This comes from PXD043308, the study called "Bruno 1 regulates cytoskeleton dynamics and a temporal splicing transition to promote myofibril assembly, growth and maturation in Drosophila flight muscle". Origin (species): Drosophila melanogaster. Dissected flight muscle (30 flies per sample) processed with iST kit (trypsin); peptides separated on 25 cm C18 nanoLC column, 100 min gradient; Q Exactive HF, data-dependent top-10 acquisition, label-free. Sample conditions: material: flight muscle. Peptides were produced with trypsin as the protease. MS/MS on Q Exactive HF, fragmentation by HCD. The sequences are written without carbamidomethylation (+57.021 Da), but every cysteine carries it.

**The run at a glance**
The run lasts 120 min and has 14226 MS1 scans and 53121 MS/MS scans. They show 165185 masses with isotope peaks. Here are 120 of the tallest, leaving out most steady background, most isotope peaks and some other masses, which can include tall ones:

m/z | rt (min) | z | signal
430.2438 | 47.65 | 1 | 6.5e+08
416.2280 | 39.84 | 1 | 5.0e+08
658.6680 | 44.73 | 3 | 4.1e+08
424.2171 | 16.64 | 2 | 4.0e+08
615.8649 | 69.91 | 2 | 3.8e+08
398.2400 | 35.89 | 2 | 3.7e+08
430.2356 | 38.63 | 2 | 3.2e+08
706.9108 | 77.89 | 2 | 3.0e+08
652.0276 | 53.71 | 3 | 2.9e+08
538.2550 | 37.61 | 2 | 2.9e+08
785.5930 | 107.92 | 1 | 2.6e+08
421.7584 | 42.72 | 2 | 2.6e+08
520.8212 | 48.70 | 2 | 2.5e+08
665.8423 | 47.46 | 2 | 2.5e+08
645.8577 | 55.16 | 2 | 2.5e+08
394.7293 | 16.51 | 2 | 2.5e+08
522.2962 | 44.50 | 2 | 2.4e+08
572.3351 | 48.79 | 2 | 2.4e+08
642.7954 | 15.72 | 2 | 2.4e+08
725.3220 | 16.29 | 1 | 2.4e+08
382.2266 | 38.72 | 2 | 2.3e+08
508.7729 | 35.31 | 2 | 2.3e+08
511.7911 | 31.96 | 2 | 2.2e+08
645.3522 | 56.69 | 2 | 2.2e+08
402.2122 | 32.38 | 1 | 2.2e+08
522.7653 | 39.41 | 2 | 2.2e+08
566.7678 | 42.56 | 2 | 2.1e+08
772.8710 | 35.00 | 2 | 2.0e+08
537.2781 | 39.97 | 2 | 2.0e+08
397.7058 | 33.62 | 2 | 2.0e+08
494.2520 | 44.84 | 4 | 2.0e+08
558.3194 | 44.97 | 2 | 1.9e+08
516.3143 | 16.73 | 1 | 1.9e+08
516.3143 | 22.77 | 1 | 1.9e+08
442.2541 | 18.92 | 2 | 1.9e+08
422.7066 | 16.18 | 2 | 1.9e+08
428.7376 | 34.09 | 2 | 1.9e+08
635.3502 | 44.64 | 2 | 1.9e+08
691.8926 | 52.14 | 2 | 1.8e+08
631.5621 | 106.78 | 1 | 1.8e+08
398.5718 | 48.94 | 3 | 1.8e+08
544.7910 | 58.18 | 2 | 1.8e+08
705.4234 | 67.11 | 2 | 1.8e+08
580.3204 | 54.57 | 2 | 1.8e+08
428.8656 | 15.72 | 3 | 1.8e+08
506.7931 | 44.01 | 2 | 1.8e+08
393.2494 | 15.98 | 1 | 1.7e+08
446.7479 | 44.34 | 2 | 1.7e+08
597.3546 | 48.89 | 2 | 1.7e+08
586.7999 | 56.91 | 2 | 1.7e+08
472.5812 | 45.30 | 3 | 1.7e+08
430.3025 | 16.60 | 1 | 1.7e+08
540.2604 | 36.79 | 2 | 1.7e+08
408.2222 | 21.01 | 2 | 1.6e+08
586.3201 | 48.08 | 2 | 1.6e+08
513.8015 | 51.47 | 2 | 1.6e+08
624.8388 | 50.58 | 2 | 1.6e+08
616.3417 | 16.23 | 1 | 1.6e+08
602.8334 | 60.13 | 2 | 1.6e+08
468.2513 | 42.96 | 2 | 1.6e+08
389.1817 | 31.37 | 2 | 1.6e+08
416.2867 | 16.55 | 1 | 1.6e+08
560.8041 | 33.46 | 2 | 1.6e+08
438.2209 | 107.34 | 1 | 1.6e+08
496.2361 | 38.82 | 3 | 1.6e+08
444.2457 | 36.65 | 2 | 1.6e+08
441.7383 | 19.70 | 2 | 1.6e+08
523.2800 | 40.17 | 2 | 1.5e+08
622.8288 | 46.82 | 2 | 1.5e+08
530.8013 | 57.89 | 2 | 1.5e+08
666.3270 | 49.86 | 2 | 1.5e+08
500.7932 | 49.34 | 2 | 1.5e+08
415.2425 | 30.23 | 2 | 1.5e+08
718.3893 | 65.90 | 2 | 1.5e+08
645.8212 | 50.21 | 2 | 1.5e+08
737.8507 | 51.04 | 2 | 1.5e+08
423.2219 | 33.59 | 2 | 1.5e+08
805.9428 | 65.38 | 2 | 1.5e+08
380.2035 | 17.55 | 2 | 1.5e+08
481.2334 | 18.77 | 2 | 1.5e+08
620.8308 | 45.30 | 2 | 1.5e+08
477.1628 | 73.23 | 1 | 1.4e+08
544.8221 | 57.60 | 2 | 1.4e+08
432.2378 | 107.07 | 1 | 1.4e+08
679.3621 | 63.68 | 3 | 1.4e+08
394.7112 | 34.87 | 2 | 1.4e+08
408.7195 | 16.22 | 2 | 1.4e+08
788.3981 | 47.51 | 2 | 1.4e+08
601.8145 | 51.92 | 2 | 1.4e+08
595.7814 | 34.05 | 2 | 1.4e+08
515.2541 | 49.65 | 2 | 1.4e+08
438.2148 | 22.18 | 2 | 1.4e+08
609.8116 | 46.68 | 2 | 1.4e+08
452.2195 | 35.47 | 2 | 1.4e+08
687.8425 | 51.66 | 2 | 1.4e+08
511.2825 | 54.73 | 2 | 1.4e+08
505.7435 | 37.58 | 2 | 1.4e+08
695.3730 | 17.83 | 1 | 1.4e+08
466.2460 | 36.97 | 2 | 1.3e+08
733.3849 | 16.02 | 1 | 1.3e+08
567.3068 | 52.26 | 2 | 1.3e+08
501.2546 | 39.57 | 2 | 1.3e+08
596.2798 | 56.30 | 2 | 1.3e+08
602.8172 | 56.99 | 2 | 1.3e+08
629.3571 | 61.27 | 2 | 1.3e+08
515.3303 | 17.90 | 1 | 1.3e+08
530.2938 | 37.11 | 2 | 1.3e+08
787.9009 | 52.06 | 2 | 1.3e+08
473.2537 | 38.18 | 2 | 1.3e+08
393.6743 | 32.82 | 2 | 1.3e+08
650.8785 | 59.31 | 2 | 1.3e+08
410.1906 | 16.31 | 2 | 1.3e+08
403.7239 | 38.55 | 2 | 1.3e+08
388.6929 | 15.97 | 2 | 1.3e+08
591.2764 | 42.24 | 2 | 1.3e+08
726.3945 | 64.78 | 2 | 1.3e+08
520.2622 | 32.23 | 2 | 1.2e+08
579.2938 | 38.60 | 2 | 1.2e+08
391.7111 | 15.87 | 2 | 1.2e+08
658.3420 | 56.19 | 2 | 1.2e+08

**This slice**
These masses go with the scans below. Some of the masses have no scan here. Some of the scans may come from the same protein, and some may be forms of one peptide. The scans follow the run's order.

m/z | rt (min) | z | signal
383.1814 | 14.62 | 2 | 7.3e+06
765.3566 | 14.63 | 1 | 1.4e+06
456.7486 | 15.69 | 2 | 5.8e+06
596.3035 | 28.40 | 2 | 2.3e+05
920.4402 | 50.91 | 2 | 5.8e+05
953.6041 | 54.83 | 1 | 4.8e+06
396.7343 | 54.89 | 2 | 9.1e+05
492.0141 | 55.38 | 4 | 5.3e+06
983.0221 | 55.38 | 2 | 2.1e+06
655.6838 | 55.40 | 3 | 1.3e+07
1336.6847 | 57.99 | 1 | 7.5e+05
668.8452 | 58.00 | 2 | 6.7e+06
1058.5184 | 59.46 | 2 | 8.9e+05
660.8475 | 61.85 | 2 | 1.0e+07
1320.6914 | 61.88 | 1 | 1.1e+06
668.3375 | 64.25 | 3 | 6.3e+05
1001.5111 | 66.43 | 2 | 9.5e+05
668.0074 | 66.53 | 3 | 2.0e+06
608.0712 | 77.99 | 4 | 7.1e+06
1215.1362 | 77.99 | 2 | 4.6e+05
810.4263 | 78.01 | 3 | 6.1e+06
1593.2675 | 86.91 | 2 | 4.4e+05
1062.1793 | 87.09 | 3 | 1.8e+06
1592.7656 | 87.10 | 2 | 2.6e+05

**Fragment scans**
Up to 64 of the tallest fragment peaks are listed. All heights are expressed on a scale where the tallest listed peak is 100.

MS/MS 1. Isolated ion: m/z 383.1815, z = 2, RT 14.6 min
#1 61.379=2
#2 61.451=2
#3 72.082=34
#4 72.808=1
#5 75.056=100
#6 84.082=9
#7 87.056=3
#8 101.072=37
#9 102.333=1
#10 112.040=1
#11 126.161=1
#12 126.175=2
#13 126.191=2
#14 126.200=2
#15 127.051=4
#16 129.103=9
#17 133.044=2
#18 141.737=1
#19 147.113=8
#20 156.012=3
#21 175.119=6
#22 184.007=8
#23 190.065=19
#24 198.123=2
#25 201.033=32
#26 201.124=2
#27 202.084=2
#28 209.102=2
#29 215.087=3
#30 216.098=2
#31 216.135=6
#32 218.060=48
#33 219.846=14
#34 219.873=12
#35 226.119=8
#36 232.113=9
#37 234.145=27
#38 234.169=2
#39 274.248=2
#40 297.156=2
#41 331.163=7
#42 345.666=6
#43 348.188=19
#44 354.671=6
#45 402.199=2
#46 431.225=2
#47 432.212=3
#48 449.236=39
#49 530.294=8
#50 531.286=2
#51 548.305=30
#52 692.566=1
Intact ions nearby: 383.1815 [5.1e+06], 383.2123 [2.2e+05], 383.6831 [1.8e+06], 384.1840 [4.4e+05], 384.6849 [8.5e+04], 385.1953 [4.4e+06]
Identified fragments: y(1) at 147.113; y(2) at 234.145; y(3) at 348.188; y(4) at 449.236; y(5) at 548.305; y(6)^2 at 354.671; b(2) at 218.060; y(1)-18 at 129.103; y(2)-18 at 216.135; y(3)-17 at 331.163; y(4)-18 at 431.225; y(4)-17 at 432.212; y(5)-18 at 530.294; y(6)-18^2 at 345.666; a(2) at 190.065; internal VT at 201.124; internal NS at 202.084; internal TN at 216.098; internal VTNS at 402.199; immonium V at 72.082; immonium K-17 at 84.082; immonium N at 87.056; immonium C(cam) at 133.044
Candidates, best first:
- GCVTNSK, 0.99

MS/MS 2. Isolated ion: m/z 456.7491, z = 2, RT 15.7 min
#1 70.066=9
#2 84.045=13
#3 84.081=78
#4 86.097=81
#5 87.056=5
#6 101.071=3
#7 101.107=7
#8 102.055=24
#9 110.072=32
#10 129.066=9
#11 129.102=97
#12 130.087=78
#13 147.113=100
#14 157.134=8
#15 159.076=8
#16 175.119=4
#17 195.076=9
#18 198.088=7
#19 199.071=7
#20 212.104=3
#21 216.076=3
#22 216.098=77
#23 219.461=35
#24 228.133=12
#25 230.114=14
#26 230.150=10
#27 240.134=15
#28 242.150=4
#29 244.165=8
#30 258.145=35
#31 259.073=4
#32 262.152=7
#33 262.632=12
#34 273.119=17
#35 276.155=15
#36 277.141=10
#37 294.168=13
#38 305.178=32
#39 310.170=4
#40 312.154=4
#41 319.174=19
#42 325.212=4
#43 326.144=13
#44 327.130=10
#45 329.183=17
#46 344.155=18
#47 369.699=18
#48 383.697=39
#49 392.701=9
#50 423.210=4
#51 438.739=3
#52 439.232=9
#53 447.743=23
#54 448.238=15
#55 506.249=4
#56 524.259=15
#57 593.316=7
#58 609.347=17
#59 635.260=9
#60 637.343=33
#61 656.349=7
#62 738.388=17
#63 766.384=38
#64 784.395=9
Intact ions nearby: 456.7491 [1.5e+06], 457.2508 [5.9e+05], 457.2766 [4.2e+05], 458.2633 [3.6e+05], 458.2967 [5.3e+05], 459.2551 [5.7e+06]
Identified fragments: y(1) at 147.113; y(2) at 276.155; y(5)^2 at 310.170; b(2) at 294.168; b(3) at 423.210; b(4) at 524.259; b(4)^2 at 262.632; b(5) at 637.343; b(5)^2 at 319.174; b(6) at 766.384; b(6)^2 at 383.697; y(1)-18 at 129.102; y(1)-17 at 130.087; y(2)-18 at 258.145; b(2)-17 at 277.141; b(4)-18 at 506.249; a(5) at 609.347; a(6) at 738.388; prec-18^2 at 447.743; prec-17^2 at 448.238; immonium E-18 at 84.045; immonium K-17 at 84.081; immonium L/I at 86.097; immonium K at 101.107; immonium E at 102.055; immonium H at 110.072
Candidates, best first:
- HRETLEK, 0.99

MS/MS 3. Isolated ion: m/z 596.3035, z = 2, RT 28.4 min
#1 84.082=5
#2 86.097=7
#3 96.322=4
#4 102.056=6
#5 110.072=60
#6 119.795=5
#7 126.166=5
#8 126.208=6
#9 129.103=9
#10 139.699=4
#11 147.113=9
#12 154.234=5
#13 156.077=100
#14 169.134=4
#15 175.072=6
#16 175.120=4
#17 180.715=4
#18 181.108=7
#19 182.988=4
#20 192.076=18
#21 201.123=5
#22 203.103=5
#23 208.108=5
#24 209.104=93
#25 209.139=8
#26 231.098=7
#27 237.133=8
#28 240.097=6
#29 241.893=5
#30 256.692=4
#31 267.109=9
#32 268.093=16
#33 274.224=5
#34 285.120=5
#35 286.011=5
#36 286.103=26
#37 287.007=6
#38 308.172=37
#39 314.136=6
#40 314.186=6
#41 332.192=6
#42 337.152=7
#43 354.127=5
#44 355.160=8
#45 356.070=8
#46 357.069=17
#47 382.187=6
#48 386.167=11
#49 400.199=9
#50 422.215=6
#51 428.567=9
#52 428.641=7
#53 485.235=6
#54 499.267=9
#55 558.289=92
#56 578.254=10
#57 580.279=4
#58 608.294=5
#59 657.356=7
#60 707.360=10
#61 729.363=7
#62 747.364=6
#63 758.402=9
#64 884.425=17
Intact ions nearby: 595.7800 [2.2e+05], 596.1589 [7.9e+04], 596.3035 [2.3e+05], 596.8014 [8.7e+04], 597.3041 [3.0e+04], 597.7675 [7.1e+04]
Identified fragments: y(1) at 156.077; y(2) at 285.120; y(3) at 386.167; y(4) at 485.235; y(6) at 747.364; y(7) at 884.425; b(2) at 209.104; b(3) at 308.172; b(5) at 608.294; b(6) at 707.360; y(2)-18 at 267.109; y(6)-18 at 729.363; a(2) at 181.108; internal VT at 201.123; internal TE-28 at 203.103; internal HV-28 at 209.139; internal TE at 231.098; internal HV at 237.133; internal VHY at 400.199; internal VHYV at 499.267; immonium E at 102.056; immonium H at 110.072
Candidates, best first:
- AHVHYVVTEH, 0.90

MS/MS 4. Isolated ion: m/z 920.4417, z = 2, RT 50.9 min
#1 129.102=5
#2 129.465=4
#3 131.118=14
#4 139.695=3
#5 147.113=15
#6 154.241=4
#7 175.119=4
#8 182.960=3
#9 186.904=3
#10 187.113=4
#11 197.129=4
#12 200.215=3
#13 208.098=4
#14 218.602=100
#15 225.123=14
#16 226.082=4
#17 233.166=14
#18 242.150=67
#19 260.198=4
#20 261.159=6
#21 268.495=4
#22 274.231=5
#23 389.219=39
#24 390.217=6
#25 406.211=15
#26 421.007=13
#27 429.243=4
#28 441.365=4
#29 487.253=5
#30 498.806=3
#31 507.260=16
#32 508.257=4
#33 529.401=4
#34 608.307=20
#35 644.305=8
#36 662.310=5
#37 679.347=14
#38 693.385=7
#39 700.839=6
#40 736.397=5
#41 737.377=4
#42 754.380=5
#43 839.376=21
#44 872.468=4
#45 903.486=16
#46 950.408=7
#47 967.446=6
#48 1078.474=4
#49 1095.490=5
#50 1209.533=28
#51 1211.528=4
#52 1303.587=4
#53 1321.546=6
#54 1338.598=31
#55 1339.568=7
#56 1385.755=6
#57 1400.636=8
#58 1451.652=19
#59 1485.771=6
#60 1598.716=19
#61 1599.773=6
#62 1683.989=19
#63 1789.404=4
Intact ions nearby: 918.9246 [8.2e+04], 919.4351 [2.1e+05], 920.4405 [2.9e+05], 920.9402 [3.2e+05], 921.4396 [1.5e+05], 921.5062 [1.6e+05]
Identified fragments: y(1) at 147.113; y(3) at 406.211; y(4) at 507.260; y(5) at 608.307; y(6) at 679.347; y(7) at 839.376; y(8) at 967.446; y(9) at 1095.490; y(10) at 1209.533; y(12) at 1451.652; y(13) at 1598.716; b(2) at 242.150; b(3) at 389.219; y(1)-18 at 129.102; y(6)-17 at 662.310; y(8)-17 at 950.408; y(9)-17 at 1078.474; y(11)-17 at 1321.546; b(2)-17 at 225.123; internal FL-28 at 233.166; internal FL at 261.159
Candidates, best first:
- IQFLENQQCATTCVK, 0.99

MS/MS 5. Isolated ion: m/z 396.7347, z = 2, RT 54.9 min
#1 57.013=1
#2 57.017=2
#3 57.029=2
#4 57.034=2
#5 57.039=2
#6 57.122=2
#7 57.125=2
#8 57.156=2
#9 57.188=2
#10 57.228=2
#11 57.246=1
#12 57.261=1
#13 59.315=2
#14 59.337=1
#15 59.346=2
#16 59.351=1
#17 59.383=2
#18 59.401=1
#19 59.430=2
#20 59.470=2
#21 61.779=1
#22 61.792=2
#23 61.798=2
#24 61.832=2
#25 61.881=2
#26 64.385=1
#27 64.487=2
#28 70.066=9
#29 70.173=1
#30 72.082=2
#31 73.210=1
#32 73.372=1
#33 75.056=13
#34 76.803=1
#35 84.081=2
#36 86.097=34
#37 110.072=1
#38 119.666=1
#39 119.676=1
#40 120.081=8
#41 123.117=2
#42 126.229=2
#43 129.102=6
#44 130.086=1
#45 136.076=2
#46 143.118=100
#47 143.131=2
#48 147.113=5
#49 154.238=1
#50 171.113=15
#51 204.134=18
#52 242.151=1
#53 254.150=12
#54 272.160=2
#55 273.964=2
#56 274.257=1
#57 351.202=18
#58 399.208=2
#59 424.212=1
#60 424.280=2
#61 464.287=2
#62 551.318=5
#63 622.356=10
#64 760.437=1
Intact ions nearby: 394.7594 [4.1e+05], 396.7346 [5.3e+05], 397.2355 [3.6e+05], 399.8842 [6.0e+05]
Identified fragments: y(1) at 147.113; y(2) at 204.134; y(3) at 351.202; y(4) at 464.287; y(5) at 551.318; y(6) at 622.356; b(2) at 171.113; b(3) at 242.151; y(1)-18 at 129.102; y(1)-17 at 130.086; a(2) at 143.118; internal IAS-18 at 254.150; internal IAS at 272.160; immonium K-17 at 84.081; immonium L/I at 86.097; immonium F at 120.081
Candidates, best first:
- GIASLFGK, 0.99

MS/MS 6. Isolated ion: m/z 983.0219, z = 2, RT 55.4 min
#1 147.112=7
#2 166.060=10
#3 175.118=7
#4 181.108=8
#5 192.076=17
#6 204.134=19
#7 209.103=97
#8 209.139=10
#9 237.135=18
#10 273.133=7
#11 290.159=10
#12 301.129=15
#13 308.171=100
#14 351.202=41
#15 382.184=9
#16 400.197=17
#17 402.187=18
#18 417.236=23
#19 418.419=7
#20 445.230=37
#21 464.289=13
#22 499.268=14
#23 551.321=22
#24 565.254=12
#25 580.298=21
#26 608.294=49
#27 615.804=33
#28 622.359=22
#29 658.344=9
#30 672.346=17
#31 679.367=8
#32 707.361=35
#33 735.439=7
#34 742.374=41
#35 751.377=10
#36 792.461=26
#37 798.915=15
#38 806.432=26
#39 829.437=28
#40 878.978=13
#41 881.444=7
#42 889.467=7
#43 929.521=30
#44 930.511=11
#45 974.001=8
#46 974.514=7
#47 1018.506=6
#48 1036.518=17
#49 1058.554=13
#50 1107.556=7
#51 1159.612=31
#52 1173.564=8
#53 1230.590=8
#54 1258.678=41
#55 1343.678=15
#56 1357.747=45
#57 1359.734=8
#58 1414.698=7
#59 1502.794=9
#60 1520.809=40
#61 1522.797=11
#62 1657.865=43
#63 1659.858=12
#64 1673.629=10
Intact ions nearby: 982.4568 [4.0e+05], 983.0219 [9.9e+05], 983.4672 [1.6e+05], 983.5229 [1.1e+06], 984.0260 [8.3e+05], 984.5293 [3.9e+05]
Relative to scan 3, the neutral mass is about 773.44 Da heavier. Recurring here: that scan's b(2), b(3), b(5) and b(6). Shifted by that mass: that scan's y(1) to 929.521 (y(9) here), y(2) to 1058.554 (y(10) here), y(3) to 1159.612 (y(11) here), y(4) to 1258.678 (y(12) here), y(6) to 1520.809 (y(14) here).
Identified fragments: y(1) at 147.112; y(2) at 204.134; y(3) at 351.202; y(4) at 464.289; y(5) at 551.321; y(6) at 622.359; y(7) at 735.439; y(8) at 792.461; y(9) at 929.521; y(10) at 1058.554; y(11) at 1159.612; y(12) at 1258.678; y(13) at 1357.747; y(14) at 1520.809; y(15) at 1657.865; y(15)^2 at 829.437; y(16)^2 at 878.978; b(2) at 209.103; b(3) at 308.171; b(4) at 445.230; b(5) at 608.294; b(6) at 707.361; b(7) at 806.432; b(9) at 1036.518; b(11) at 1230.590; b(11)^2 at 615.804; b(12) at 1343.678; b(12)^2 at 672.346; b(14)^2 at 751.377; y(14)-18 at 1502.794; b(3)-18 at 290.159; b(8)-18 at 889.467; b(9)-18 at 1018.506; b(14)-18^2 at 742.374; b(15)-18^2 at 798.915; a(2) at 181.108; a(4) at 417.236; a(5) at 580.298; a(6) at 679.367; prec-17^2 at 974.514; internal HV-28 at 209.139; internal HV at 237.135; internal HY-28 at 273.133; internal HY at 301.129; internal VHY at 400.197; internal VHYV at 499.268
Candidates, best first:
- AHVHYVVTEHGIASLFGK, 0.99

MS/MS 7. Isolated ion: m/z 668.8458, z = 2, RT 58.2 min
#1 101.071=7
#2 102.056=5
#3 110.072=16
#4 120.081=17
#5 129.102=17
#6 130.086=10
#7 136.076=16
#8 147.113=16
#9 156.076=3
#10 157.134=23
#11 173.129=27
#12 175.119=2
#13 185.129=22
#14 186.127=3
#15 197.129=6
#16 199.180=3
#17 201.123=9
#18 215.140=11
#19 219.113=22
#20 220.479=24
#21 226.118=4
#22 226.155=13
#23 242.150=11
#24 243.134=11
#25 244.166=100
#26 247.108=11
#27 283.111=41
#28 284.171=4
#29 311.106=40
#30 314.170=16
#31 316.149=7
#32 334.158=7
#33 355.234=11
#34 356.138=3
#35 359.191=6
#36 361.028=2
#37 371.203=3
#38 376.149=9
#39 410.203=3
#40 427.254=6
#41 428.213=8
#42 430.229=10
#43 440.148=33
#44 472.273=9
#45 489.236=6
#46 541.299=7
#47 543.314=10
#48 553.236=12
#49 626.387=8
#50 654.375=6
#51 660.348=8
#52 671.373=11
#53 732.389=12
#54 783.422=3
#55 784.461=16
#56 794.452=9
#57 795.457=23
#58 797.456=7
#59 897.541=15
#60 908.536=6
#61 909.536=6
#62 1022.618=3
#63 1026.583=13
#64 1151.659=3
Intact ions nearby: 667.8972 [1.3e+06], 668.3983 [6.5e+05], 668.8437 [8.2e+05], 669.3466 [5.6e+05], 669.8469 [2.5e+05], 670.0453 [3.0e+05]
Identified fragments: y(1) at 147.113; y(2) at 244.166; y(3) at 359.191; y(4) at 430.229; y(5) at 543.314; y(6) at 671.373; y(7) at 784.461; y(8) at 897.541; y(9) at 1026.583; b(2) at 311.106; b(3) at 440.148; b(4) at 553.236; y(1)-18 at 129.102; y(1)-17 at 130.086; y(2)-18 at 226.155; b(2)-64 at 247.108; b(3)-64 at 376.149; b(4)-64 at 489.236; a(2) at 283.111; internal EL-28 at 215.140; internal IQ at 242.150; internal EL at 243.134; internal LIQ at 355.234; internal QIAD at 428.213; immonium Q at 101.071; immonium E at 102.056; immonium Y at 136.076
Candidates, best first:
- M(+15.99)YELIQIADPK, 0.99
Likely also present: ALEILPNLVSHK/2 at m/z 667.40, with b(2) at 185.129; y(2) at 284.171; b(3) at 314.170; y(3) at 371.203; b(4) at 427.254; y(7) at 794.452

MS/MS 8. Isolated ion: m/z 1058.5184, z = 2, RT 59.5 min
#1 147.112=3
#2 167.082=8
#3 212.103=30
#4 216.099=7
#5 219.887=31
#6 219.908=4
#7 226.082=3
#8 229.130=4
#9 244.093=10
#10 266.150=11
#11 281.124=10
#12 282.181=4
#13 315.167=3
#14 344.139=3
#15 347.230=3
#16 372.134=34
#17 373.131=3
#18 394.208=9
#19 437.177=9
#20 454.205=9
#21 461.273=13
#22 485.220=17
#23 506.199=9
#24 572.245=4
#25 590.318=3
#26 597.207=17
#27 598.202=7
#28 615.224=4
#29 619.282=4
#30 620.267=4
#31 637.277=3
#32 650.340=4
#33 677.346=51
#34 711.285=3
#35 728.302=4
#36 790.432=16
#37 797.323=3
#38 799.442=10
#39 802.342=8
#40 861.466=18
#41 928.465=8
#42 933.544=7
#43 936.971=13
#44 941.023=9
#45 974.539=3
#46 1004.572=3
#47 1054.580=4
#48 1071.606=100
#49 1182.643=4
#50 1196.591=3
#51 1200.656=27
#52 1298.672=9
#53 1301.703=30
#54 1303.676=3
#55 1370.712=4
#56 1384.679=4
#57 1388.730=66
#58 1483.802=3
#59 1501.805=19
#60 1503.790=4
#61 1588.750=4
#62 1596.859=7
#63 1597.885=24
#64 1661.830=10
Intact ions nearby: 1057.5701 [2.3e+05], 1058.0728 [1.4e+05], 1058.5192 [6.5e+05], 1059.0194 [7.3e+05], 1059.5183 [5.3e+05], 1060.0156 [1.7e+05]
Identified fragments: y(1) at 147.112; y(3) at 347.230; y(4) at 461.273; y(5) at 590.318; y(6) at 677.346; y(7) at 790.432; y(8) at 861.466; y(9) at 974.539; y(10) at 1071.606; y(11) at 1200.656; y(12) at 1301.703; y(13) at 1388.730; y(14) at 1501.805; y(15) at 1661.830; y(17)^2 at 936.971; b(2) at 244.093; b(5) at 615.224; b(6) at 728.302; y(10)-17 at 1054.580; y(11)-18 at 1182.643; y(13)-18 at 1370.712; y(14)-18 at 1483.802; y(17)-17^2 at 928.465; b(2)-18 at 226.082; b(4)-18 at 437.177; b(5)-18 at 597.207; b(5)-17 at 598.202; b(6)-17 at 711.285; b(7)-18 at 797.323; a(2) at 216.099; internal NP at 212.103; internal PLA at 282.181; internal NSL at 315.167; internal PNC at 372.134; internal PNCL at 485.220
Candidates, best first:
- ENPNCLSTEPLAISENSLK, 0.99

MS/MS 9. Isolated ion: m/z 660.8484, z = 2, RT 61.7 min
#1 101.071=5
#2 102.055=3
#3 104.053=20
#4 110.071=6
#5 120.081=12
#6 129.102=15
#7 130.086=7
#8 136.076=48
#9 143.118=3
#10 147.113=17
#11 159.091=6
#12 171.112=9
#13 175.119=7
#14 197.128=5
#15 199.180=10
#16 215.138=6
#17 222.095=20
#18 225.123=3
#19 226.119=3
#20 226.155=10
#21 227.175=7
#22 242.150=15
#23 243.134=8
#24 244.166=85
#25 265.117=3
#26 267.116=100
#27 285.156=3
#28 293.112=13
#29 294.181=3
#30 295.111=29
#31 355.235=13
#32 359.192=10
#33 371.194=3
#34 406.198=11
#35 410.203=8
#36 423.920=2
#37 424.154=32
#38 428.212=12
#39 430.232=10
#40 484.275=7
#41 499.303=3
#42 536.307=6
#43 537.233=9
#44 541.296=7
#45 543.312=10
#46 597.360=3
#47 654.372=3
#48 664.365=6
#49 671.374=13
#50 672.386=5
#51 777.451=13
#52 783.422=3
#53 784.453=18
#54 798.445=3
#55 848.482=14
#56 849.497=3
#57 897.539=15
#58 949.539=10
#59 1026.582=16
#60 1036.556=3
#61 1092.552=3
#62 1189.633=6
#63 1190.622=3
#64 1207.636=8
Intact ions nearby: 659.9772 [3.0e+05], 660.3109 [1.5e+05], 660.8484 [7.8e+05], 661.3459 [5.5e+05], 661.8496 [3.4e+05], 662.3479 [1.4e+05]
Against scan 7, this peptide measures about 15.99 Da lighter. Shared peaks include that scan's y(2), y(3), y(4), y(5), y(6), y(7), y(8) and y(9). Shifted by that mass: scan 7's b(2) to 295.111, b(3) to 424.154, b(4) to 537.233.
Identified fragments: y(1) at 147.113; y(2) at 244.166; y(3) at 359.192; y(4) at 430.232; y(5) at 543.312; y(6) at 671.374; y(7) at 784.453; y(8) at 897.539; y(9) at 1026.582; b(2) at 295.111; b(3) at 424.154; b(4) at 537.233; y(1)-18 at 129.102; y(1)-17 at 130.086; y(2)-18 at 226.155; a(2) at 267.116; internal LI-28 at 199.180; internal EL-28 at 215.138; internal EL-18 at 225.123; internal LI at 227.175; internal IQ at 242.150; internal EL at 243.134; internal YE-28 at 265.117; internal YE at 293.112; internal LIQ at 355.235; internal YEL at 406.198; internal QIAD at 428.212; internal ELIQ at 484.275; immonium Q at 101.071; immonium E at 102.055; immonium M at 104.053; immonium Y at 136.076
Candidates, best first:
- MYELIQIADPK, 0.99

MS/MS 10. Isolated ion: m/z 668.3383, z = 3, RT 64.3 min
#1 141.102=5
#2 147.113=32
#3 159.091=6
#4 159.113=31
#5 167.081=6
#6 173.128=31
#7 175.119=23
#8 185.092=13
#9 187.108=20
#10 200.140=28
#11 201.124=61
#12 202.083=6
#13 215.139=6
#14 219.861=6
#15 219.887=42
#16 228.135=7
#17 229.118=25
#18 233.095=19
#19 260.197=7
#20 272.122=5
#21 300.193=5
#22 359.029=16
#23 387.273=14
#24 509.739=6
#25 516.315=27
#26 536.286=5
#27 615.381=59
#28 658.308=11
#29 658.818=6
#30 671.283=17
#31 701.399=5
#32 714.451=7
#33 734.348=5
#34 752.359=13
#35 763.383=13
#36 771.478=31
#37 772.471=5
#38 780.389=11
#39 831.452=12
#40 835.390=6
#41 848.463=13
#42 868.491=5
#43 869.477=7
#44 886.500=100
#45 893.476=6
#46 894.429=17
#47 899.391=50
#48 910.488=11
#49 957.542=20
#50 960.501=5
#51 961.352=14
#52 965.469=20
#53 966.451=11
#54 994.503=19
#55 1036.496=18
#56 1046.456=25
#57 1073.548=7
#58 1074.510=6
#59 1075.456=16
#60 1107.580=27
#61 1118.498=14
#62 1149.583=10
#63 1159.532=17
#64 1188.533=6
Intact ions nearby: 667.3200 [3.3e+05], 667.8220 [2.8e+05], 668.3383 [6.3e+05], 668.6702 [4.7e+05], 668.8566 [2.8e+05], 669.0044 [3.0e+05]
Identified fragments: y(1) at 175.119; y(3) at 387.273; y(4) at 516.315; y(5) at 615.381; y(6) at 714.451; y(7) at 771.478; y(8) at 886.500; y(9) at 957.542; y(13)^2 at 734.348; b(2) at 229.118; b(5) at 536.286; b(7) at 752.359; b(8) at 899.391; b(9) at 1046.456; y(8)-18 at 868.491; y(8)-17 at 869.477; b(8)-64 at 835.390; a(2) at 201.124; internal N(+0.98)GV at 272.122
Candidates, best first:
- DLGIHSEM(+15.99)FAN(+0.98)GVVELVR, 0.98

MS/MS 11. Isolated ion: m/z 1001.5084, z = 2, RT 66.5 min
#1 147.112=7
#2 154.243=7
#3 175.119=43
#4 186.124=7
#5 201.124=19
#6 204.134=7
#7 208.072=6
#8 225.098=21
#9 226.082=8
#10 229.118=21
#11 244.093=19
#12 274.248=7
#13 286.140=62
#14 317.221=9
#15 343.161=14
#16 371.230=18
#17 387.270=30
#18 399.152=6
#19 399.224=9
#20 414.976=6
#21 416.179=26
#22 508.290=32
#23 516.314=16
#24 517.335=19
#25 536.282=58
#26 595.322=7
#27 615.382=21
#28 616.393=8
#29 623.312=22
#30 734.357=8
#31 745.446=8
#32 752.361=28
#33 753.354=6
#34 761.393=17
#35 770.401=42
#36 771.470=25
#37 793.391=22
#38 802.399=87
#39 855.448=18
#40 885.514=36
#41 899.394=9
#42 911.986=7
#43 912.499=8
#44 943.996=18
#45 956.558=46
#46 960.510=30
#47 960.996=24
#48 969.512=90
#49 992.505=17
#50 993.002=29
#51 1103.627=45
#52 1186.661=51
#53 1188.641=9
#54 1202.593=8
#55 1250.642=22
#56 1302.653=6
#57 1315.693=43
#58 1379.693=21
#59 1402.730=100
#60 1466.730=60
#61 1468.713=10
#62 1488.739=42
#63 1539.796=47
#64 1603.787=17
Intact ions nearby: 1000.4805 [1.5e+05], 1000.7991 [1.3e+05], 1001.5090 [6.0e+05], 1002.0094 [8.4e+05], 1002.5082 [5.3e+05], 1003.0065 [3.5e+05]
Against scan 10, the neutral mass is about 0.99 Da lighter. The peaks in common include scan 10's b(5), b(7), b(8), y(1), y(3), y(4), y(5) and y(7). Moved by the same mass: scan 10's y(8) to 885.514, y(9) to 956.558.
Identified fragments: y(1) at 175.119; y(3) at 387.270; y(4) at 516.314; y(5) at 615.382; y(7) at 771.470; y(8) at 885.514; y(9) at 956.558; y(10) at 1103.627; y(11) at 1250.642; y(12) at 1379.693; y(13) at 1466.730; y(14) at 1603.787; y(14)^2 at 802.399; y(17)^2 at 943.996; b(2) at 229.118; b(3) at 286.140; b(4) at 399.224; b(5) at 536.282; b(6) at 623.312; b(7) at 752.361; b(8) at 899.394; y(11)-64 at 1186.661; y(12)-64 at 1315.693; y(13)-64 at 1402.730; y(14)-64 at 1539.796; y(14)-64^2 at 770.401; y(14)-18^2 at 793.391; a(2) at 201.124; a(4) at 371.230; a(5) at 508.290; a(6) at 595.322; prec-64^2 at 969.512; prec-18^2 at 992.505; prec-17^2 at 993.002; internal HS at 225.098
Candidates, best first:
- DLGIHSEM(+15.99)FANGVVELVR, 0.99

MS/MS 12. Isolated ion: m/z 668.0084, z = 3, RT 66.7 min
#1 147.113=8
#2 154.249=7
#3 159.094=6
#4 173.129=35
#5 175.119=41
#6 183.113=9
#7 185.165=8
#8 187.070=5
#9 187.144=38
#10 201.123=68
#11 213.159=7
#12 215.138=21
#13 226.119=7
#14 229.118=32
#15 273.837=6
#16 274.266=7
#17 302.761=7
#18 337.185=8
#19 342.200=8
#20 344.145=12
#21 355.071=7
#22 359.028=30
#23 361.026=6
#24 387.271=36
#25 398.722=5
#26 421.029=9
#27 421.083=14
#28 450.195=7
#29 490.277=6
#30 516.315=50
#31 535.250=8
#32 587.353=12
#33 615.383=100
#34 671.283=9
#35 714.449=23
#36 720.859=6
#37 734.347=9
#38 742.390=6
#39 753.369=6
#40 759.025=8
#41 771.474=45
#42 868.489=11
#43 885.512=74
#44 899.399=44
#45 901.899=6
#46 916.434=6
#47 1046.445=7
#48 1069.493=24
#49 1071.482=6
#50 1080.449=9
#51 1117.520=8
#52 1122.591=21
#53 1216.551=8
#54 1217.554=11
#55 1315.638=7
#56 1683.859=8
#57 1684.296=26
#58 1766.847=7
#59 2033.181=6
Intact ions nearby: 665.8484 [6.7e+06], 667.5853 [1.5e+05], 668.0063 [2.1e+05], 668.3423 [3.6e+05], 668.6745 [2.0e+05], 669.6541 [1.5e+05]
The same neutral mass as scan 11, at another charge and at about the same time. Shared peaks include scan 11's b(2), b(8), y(1), y(3), y(4), y(5), y(7) and y(8).
Identified fragments: y(1) at 175.119; y(3) at 387.271; y(4) at 516.315; y(5) at 615.383; y(6) at 714.449; y(7) at 771.474; y(8) at 885.512; b(2) at 229.118; b(8) at 899.399; b(8)^2 at 450.195; y(8)-17 at 868.489; b(7)-18 at 734.347; a(2) at 201.123; internal LV-28 at 185.165; internal LV at 213.159; internal VEL at 342.200
Candidates, best first:
- DLGIHSEM(+15.99)FANGVVELVR, 0.99

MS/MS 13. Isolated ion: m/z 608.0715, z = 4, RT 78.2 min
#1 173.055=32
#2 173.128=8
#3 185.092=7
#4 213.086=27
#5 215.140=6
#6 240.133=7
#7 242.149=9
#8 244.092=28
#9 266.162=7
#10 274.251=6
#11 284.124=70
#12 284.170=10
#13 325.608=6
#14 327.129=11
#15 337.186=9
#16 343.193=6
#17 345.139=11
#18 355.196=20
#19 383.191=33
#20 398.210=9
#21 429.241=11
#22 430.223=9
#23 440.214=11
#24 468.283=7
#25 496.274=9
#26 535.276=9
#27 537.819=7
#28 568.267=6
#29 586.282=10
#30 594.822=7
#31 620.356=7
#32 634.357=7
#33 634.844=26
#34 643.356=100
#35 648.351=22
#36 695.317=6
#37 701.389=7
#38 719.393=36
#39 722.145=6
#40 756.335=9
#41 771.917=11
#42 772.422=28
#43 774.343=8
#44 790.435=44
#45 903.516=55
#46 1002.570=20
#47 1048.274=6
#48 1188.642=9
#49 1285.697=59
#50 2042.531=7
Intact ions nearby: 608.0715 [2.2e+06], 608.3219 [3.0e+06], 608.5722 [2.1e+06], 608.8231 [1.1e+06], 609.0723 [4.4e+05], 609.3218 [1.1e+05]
Identified fragments: y(2) at 284.170; y(3) at 398.210; y(4) at 535.276; y(5) at 648.351; y(6) at 719.393; y(7) at 790.435; y(8) at 903.516; y(9) at 1002.570; y(11) at 1188.642; y(11)^2 at 594.822; y(12) at 1285.697; y(12)^2 at 643.356; y(12)^3 at 429.241; y(15)^2 at 771.917; b(2) at 173.055; b(3) at 244.092; b(4) at 345.139; b(6) at 586.282; b(8) at 774.343; y(2)-18 at 266.162; y(12)-18^2 at 634.357; y(12)-17^2 at 634.844; b(4)-18 at 327.129; b(5)-18 at 440.214; b(6)-18 at 568.267; b(8)-18 at 756.335; internal PD-28 at 185.092; internal PD at 213.086; internal TL at 215.140; internal LQ at 242.149; internal PDA at 284.124; internal GSIP at 355.196; internal PDAV at 383.191; internal PDAVL at 496.274
Candidates, best first:
- DGATLQMGIGSIPDAVLAALHNHK, 0.99

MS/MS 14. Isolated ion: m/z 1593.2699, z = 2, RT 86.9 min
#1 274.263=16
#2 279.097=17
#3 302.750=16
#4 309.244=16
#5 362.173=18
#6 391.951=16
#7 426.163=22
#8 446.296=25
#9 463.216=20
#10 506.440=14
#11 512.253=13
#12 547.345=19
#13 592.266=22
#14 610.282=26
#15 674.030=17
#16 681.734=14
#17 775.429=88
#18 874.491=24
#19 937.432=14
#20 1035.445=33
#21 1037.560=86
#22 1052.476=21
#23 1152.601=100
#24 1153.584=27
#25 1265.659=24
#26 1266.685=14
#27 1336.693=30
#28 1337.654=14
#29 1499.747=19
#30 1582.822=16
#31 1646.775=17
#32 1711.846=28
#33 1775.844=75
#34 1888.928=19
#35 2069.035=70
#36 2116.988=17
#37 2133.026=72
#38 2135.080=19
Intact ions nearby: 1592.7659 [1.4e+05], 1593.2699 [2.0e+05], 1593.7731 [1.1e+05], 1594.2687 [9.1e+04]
Identified fragments: y(4) at 446.296; y(5) at 547.345; y(7) at 775.429; y(8) at 874.491; y(9) at 1037.560; y(10) at 1152.601; y(11) at 1265.659; y(12) at 1336.693; y(13) at 1499.747; y(15) at 1775.844; y(16) at 1888.928; y(18) at 2133.026; b(4) at 463.216; b(5) at 610.282; b(9) at 1052.476; y(15)-64 at 1711.846; b(5)-18 at 592.266; b(9)-17 at 1035.445; internal YD at 279.097; internal YDF at 426.163
Candidates, best first:
- ALYDFVDNNPFIEM(+15.99)YAIDYVNNTSIVK via the M+1 peak, 0.99

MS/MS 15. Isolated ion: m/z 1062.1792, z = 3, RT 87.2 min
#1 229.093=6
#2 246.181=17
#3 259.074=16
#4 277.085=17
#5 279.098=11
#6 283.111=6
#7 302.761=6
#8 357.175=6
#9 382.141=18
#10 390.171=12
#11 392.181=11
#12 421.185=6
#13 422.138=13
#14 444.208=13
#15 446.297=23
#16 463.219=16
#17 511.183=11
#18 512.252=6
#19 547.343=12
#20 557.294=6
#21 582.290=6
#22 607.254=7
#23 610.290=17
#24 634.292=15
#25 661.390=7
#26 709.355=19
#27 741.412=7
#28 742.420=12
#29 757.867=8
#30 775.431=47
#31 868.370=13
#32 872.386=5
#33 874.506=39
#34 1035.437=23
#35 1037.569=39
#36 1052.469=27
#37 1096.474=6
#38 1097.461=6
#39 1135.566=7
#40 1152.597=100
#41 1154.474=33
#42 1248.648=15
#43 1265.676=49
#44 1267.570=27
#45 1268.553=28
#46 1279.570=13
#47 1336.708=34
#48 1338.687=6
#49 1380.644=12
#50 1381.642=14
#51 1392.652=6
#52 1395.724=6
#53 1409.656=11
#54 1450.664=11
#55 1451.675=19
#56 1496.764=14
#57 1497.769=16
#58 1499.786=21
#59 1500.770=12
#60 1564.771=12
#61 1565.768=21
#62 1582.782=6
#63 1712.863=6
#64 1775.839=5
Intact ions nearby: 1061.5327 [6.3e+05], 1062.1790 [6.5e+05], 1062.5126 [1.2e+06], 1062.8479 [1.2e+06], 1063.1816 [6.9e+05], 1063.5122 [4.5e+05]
Identified fragments: y(2) at 246.181; y(4) at 446.297; y(5) at 547.343; y(6) at 661.390; y(7) at 775.431; y(8) at 874.506; y(9) at 1037.569; y(10) at 1152.597; y(11) at 1265.676; y(12) at 1336.708; y(13) at 1499.786; y(15) at 1775.839; b(4) at 463.219; b(5) at 610.290; b(6) at 709.355; b(9) at 1052.469; b(12) at 1409.656; y(10)-17 at 1135.566; y(11)-17 at 1248.648; b(9)-17 at 1035.437; b(11)-17 at 1279.570; b(12)-17 at 1392.652; a(5) at 582.290; internal NN at 229.093; internal EM(+15.99)-18 at 259.074; internal EM(+15.99) at 277.085; internal YD at 279.098; internal M(+15.99)YA at 382.141; internal IEM(+15.99) at 390.171; internal LYD at 392.181; internal EM(+15.99)YA at 511.183; internal PFIEM(+15.99) at 634.292
Candidates, best first:
- ALYDFVDNNPFIEM(+15.99)YAIDYVNNTSIVK, 0.99

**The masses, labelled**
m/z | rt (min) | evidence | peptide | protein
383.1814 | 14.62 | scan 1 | GCVTNSK | GM14349p (Q9VAC1)
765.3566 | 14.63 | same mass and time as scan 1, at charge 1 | GCVTNSK | GM14349p (Q9VAC1)
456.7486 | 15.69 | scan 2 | HRETLEK | GM14349p (Q9VAC1)
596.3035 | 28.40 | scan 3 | AHVHYVVTEH | GM14349p (Q9VAC1)
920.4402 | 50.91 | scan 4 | IQFLENQQCATTCVK | TM9SF2
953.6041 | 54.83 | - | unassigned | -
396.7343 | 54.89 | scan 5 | GIASLFGK | GM14349p (Q9VAC1)
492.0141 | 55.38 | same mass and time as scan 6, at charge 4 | AHVHYVVTEHGIASLFGK | GM14349p (Q9VAC1)
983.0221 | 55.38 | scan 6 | AHVHYVVTEHGIASLFGK | GM14349p (Q9VAC1)
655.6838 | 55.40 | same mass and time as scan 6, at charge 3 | AHVHYVVTEHGIASLFGK | GM14349p (Q9VAC1)
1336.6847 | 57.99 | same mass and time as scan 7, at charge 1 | M(+15.99)YELIQIADPK | GM14349p (Q9VAC1)
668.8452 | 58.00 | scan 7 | M(+15.99)YELIQIADPK | GM14349p (Q9VAC1)
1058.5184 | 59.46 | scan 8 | ENPNCLSTEPLAISENSLK | TM9SF2
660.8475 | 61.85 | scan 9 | MYELIQIADPK | GM14349p (Q9VAC1)
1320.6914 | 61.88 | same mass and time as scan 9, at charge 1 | MYELIQIADPK | GM14349p (Q9VAC1)
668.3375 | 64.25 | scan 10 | DLGIHSEM(+15.99)FAN(+0.98)GVVELVR | GM14349p (Q9VAC1)
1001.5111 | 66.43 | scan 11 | DLGIHSEM(+15.99)FANGVVELVR | GM14349p (Q9VAC1)
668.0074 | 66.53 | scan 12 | DLGIHSEM(+15.99)FANGVVELVR | GM14349p (Q9VAC1)
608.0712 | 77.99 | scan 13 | DGATLQMGIGSIPDAVLAALHNHK | GM14349p (Q9VAC1)
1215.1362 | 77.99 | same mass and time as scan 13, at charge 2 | DGATLQMGIGSIPDAVLAALHNHK | GM14349p (Q9VAC1)
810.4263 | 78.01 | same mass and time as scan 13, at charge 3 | DGATLQMGIGSIPDAVLAALHNHK | GM14349p (Q9VAC1)
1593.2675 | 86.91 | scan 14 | ALYDFVDNNPFIEM(+15.99)YAIDYVNNTSIVK via the M+1 peak | GM14349p (Q9VAC1)
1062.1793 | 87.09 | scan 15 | ALYDFVDNNPFIEM(+15.99)YAIDYVNNTSIVK | GM14349p (Q9VAC1)
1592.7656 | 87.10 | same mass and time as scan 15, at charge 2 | ALYDFVDNNPFIEM(+15.99)YAIDYVNNTSIVK | GM14349p (Q9VAC1)

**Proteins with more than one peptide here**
- Scans 1, 2, 3, 5, 6, 7, 9, 10, 11, 12, 13, 14 and 15: 9 peptides of GM14349p (anon-WO0153538.36, Q9VAC1). These scans cover residues 248-289, 291-297, 315-341, 424-441 and 447-464 of its 477 residues.
- Scans 4 and 8: 2 peptides of Transmembrane 9 superfamily member (TM9SF2, Q9VIK1). These scans cover residues 101-115 and 238-256 of its 659 residues.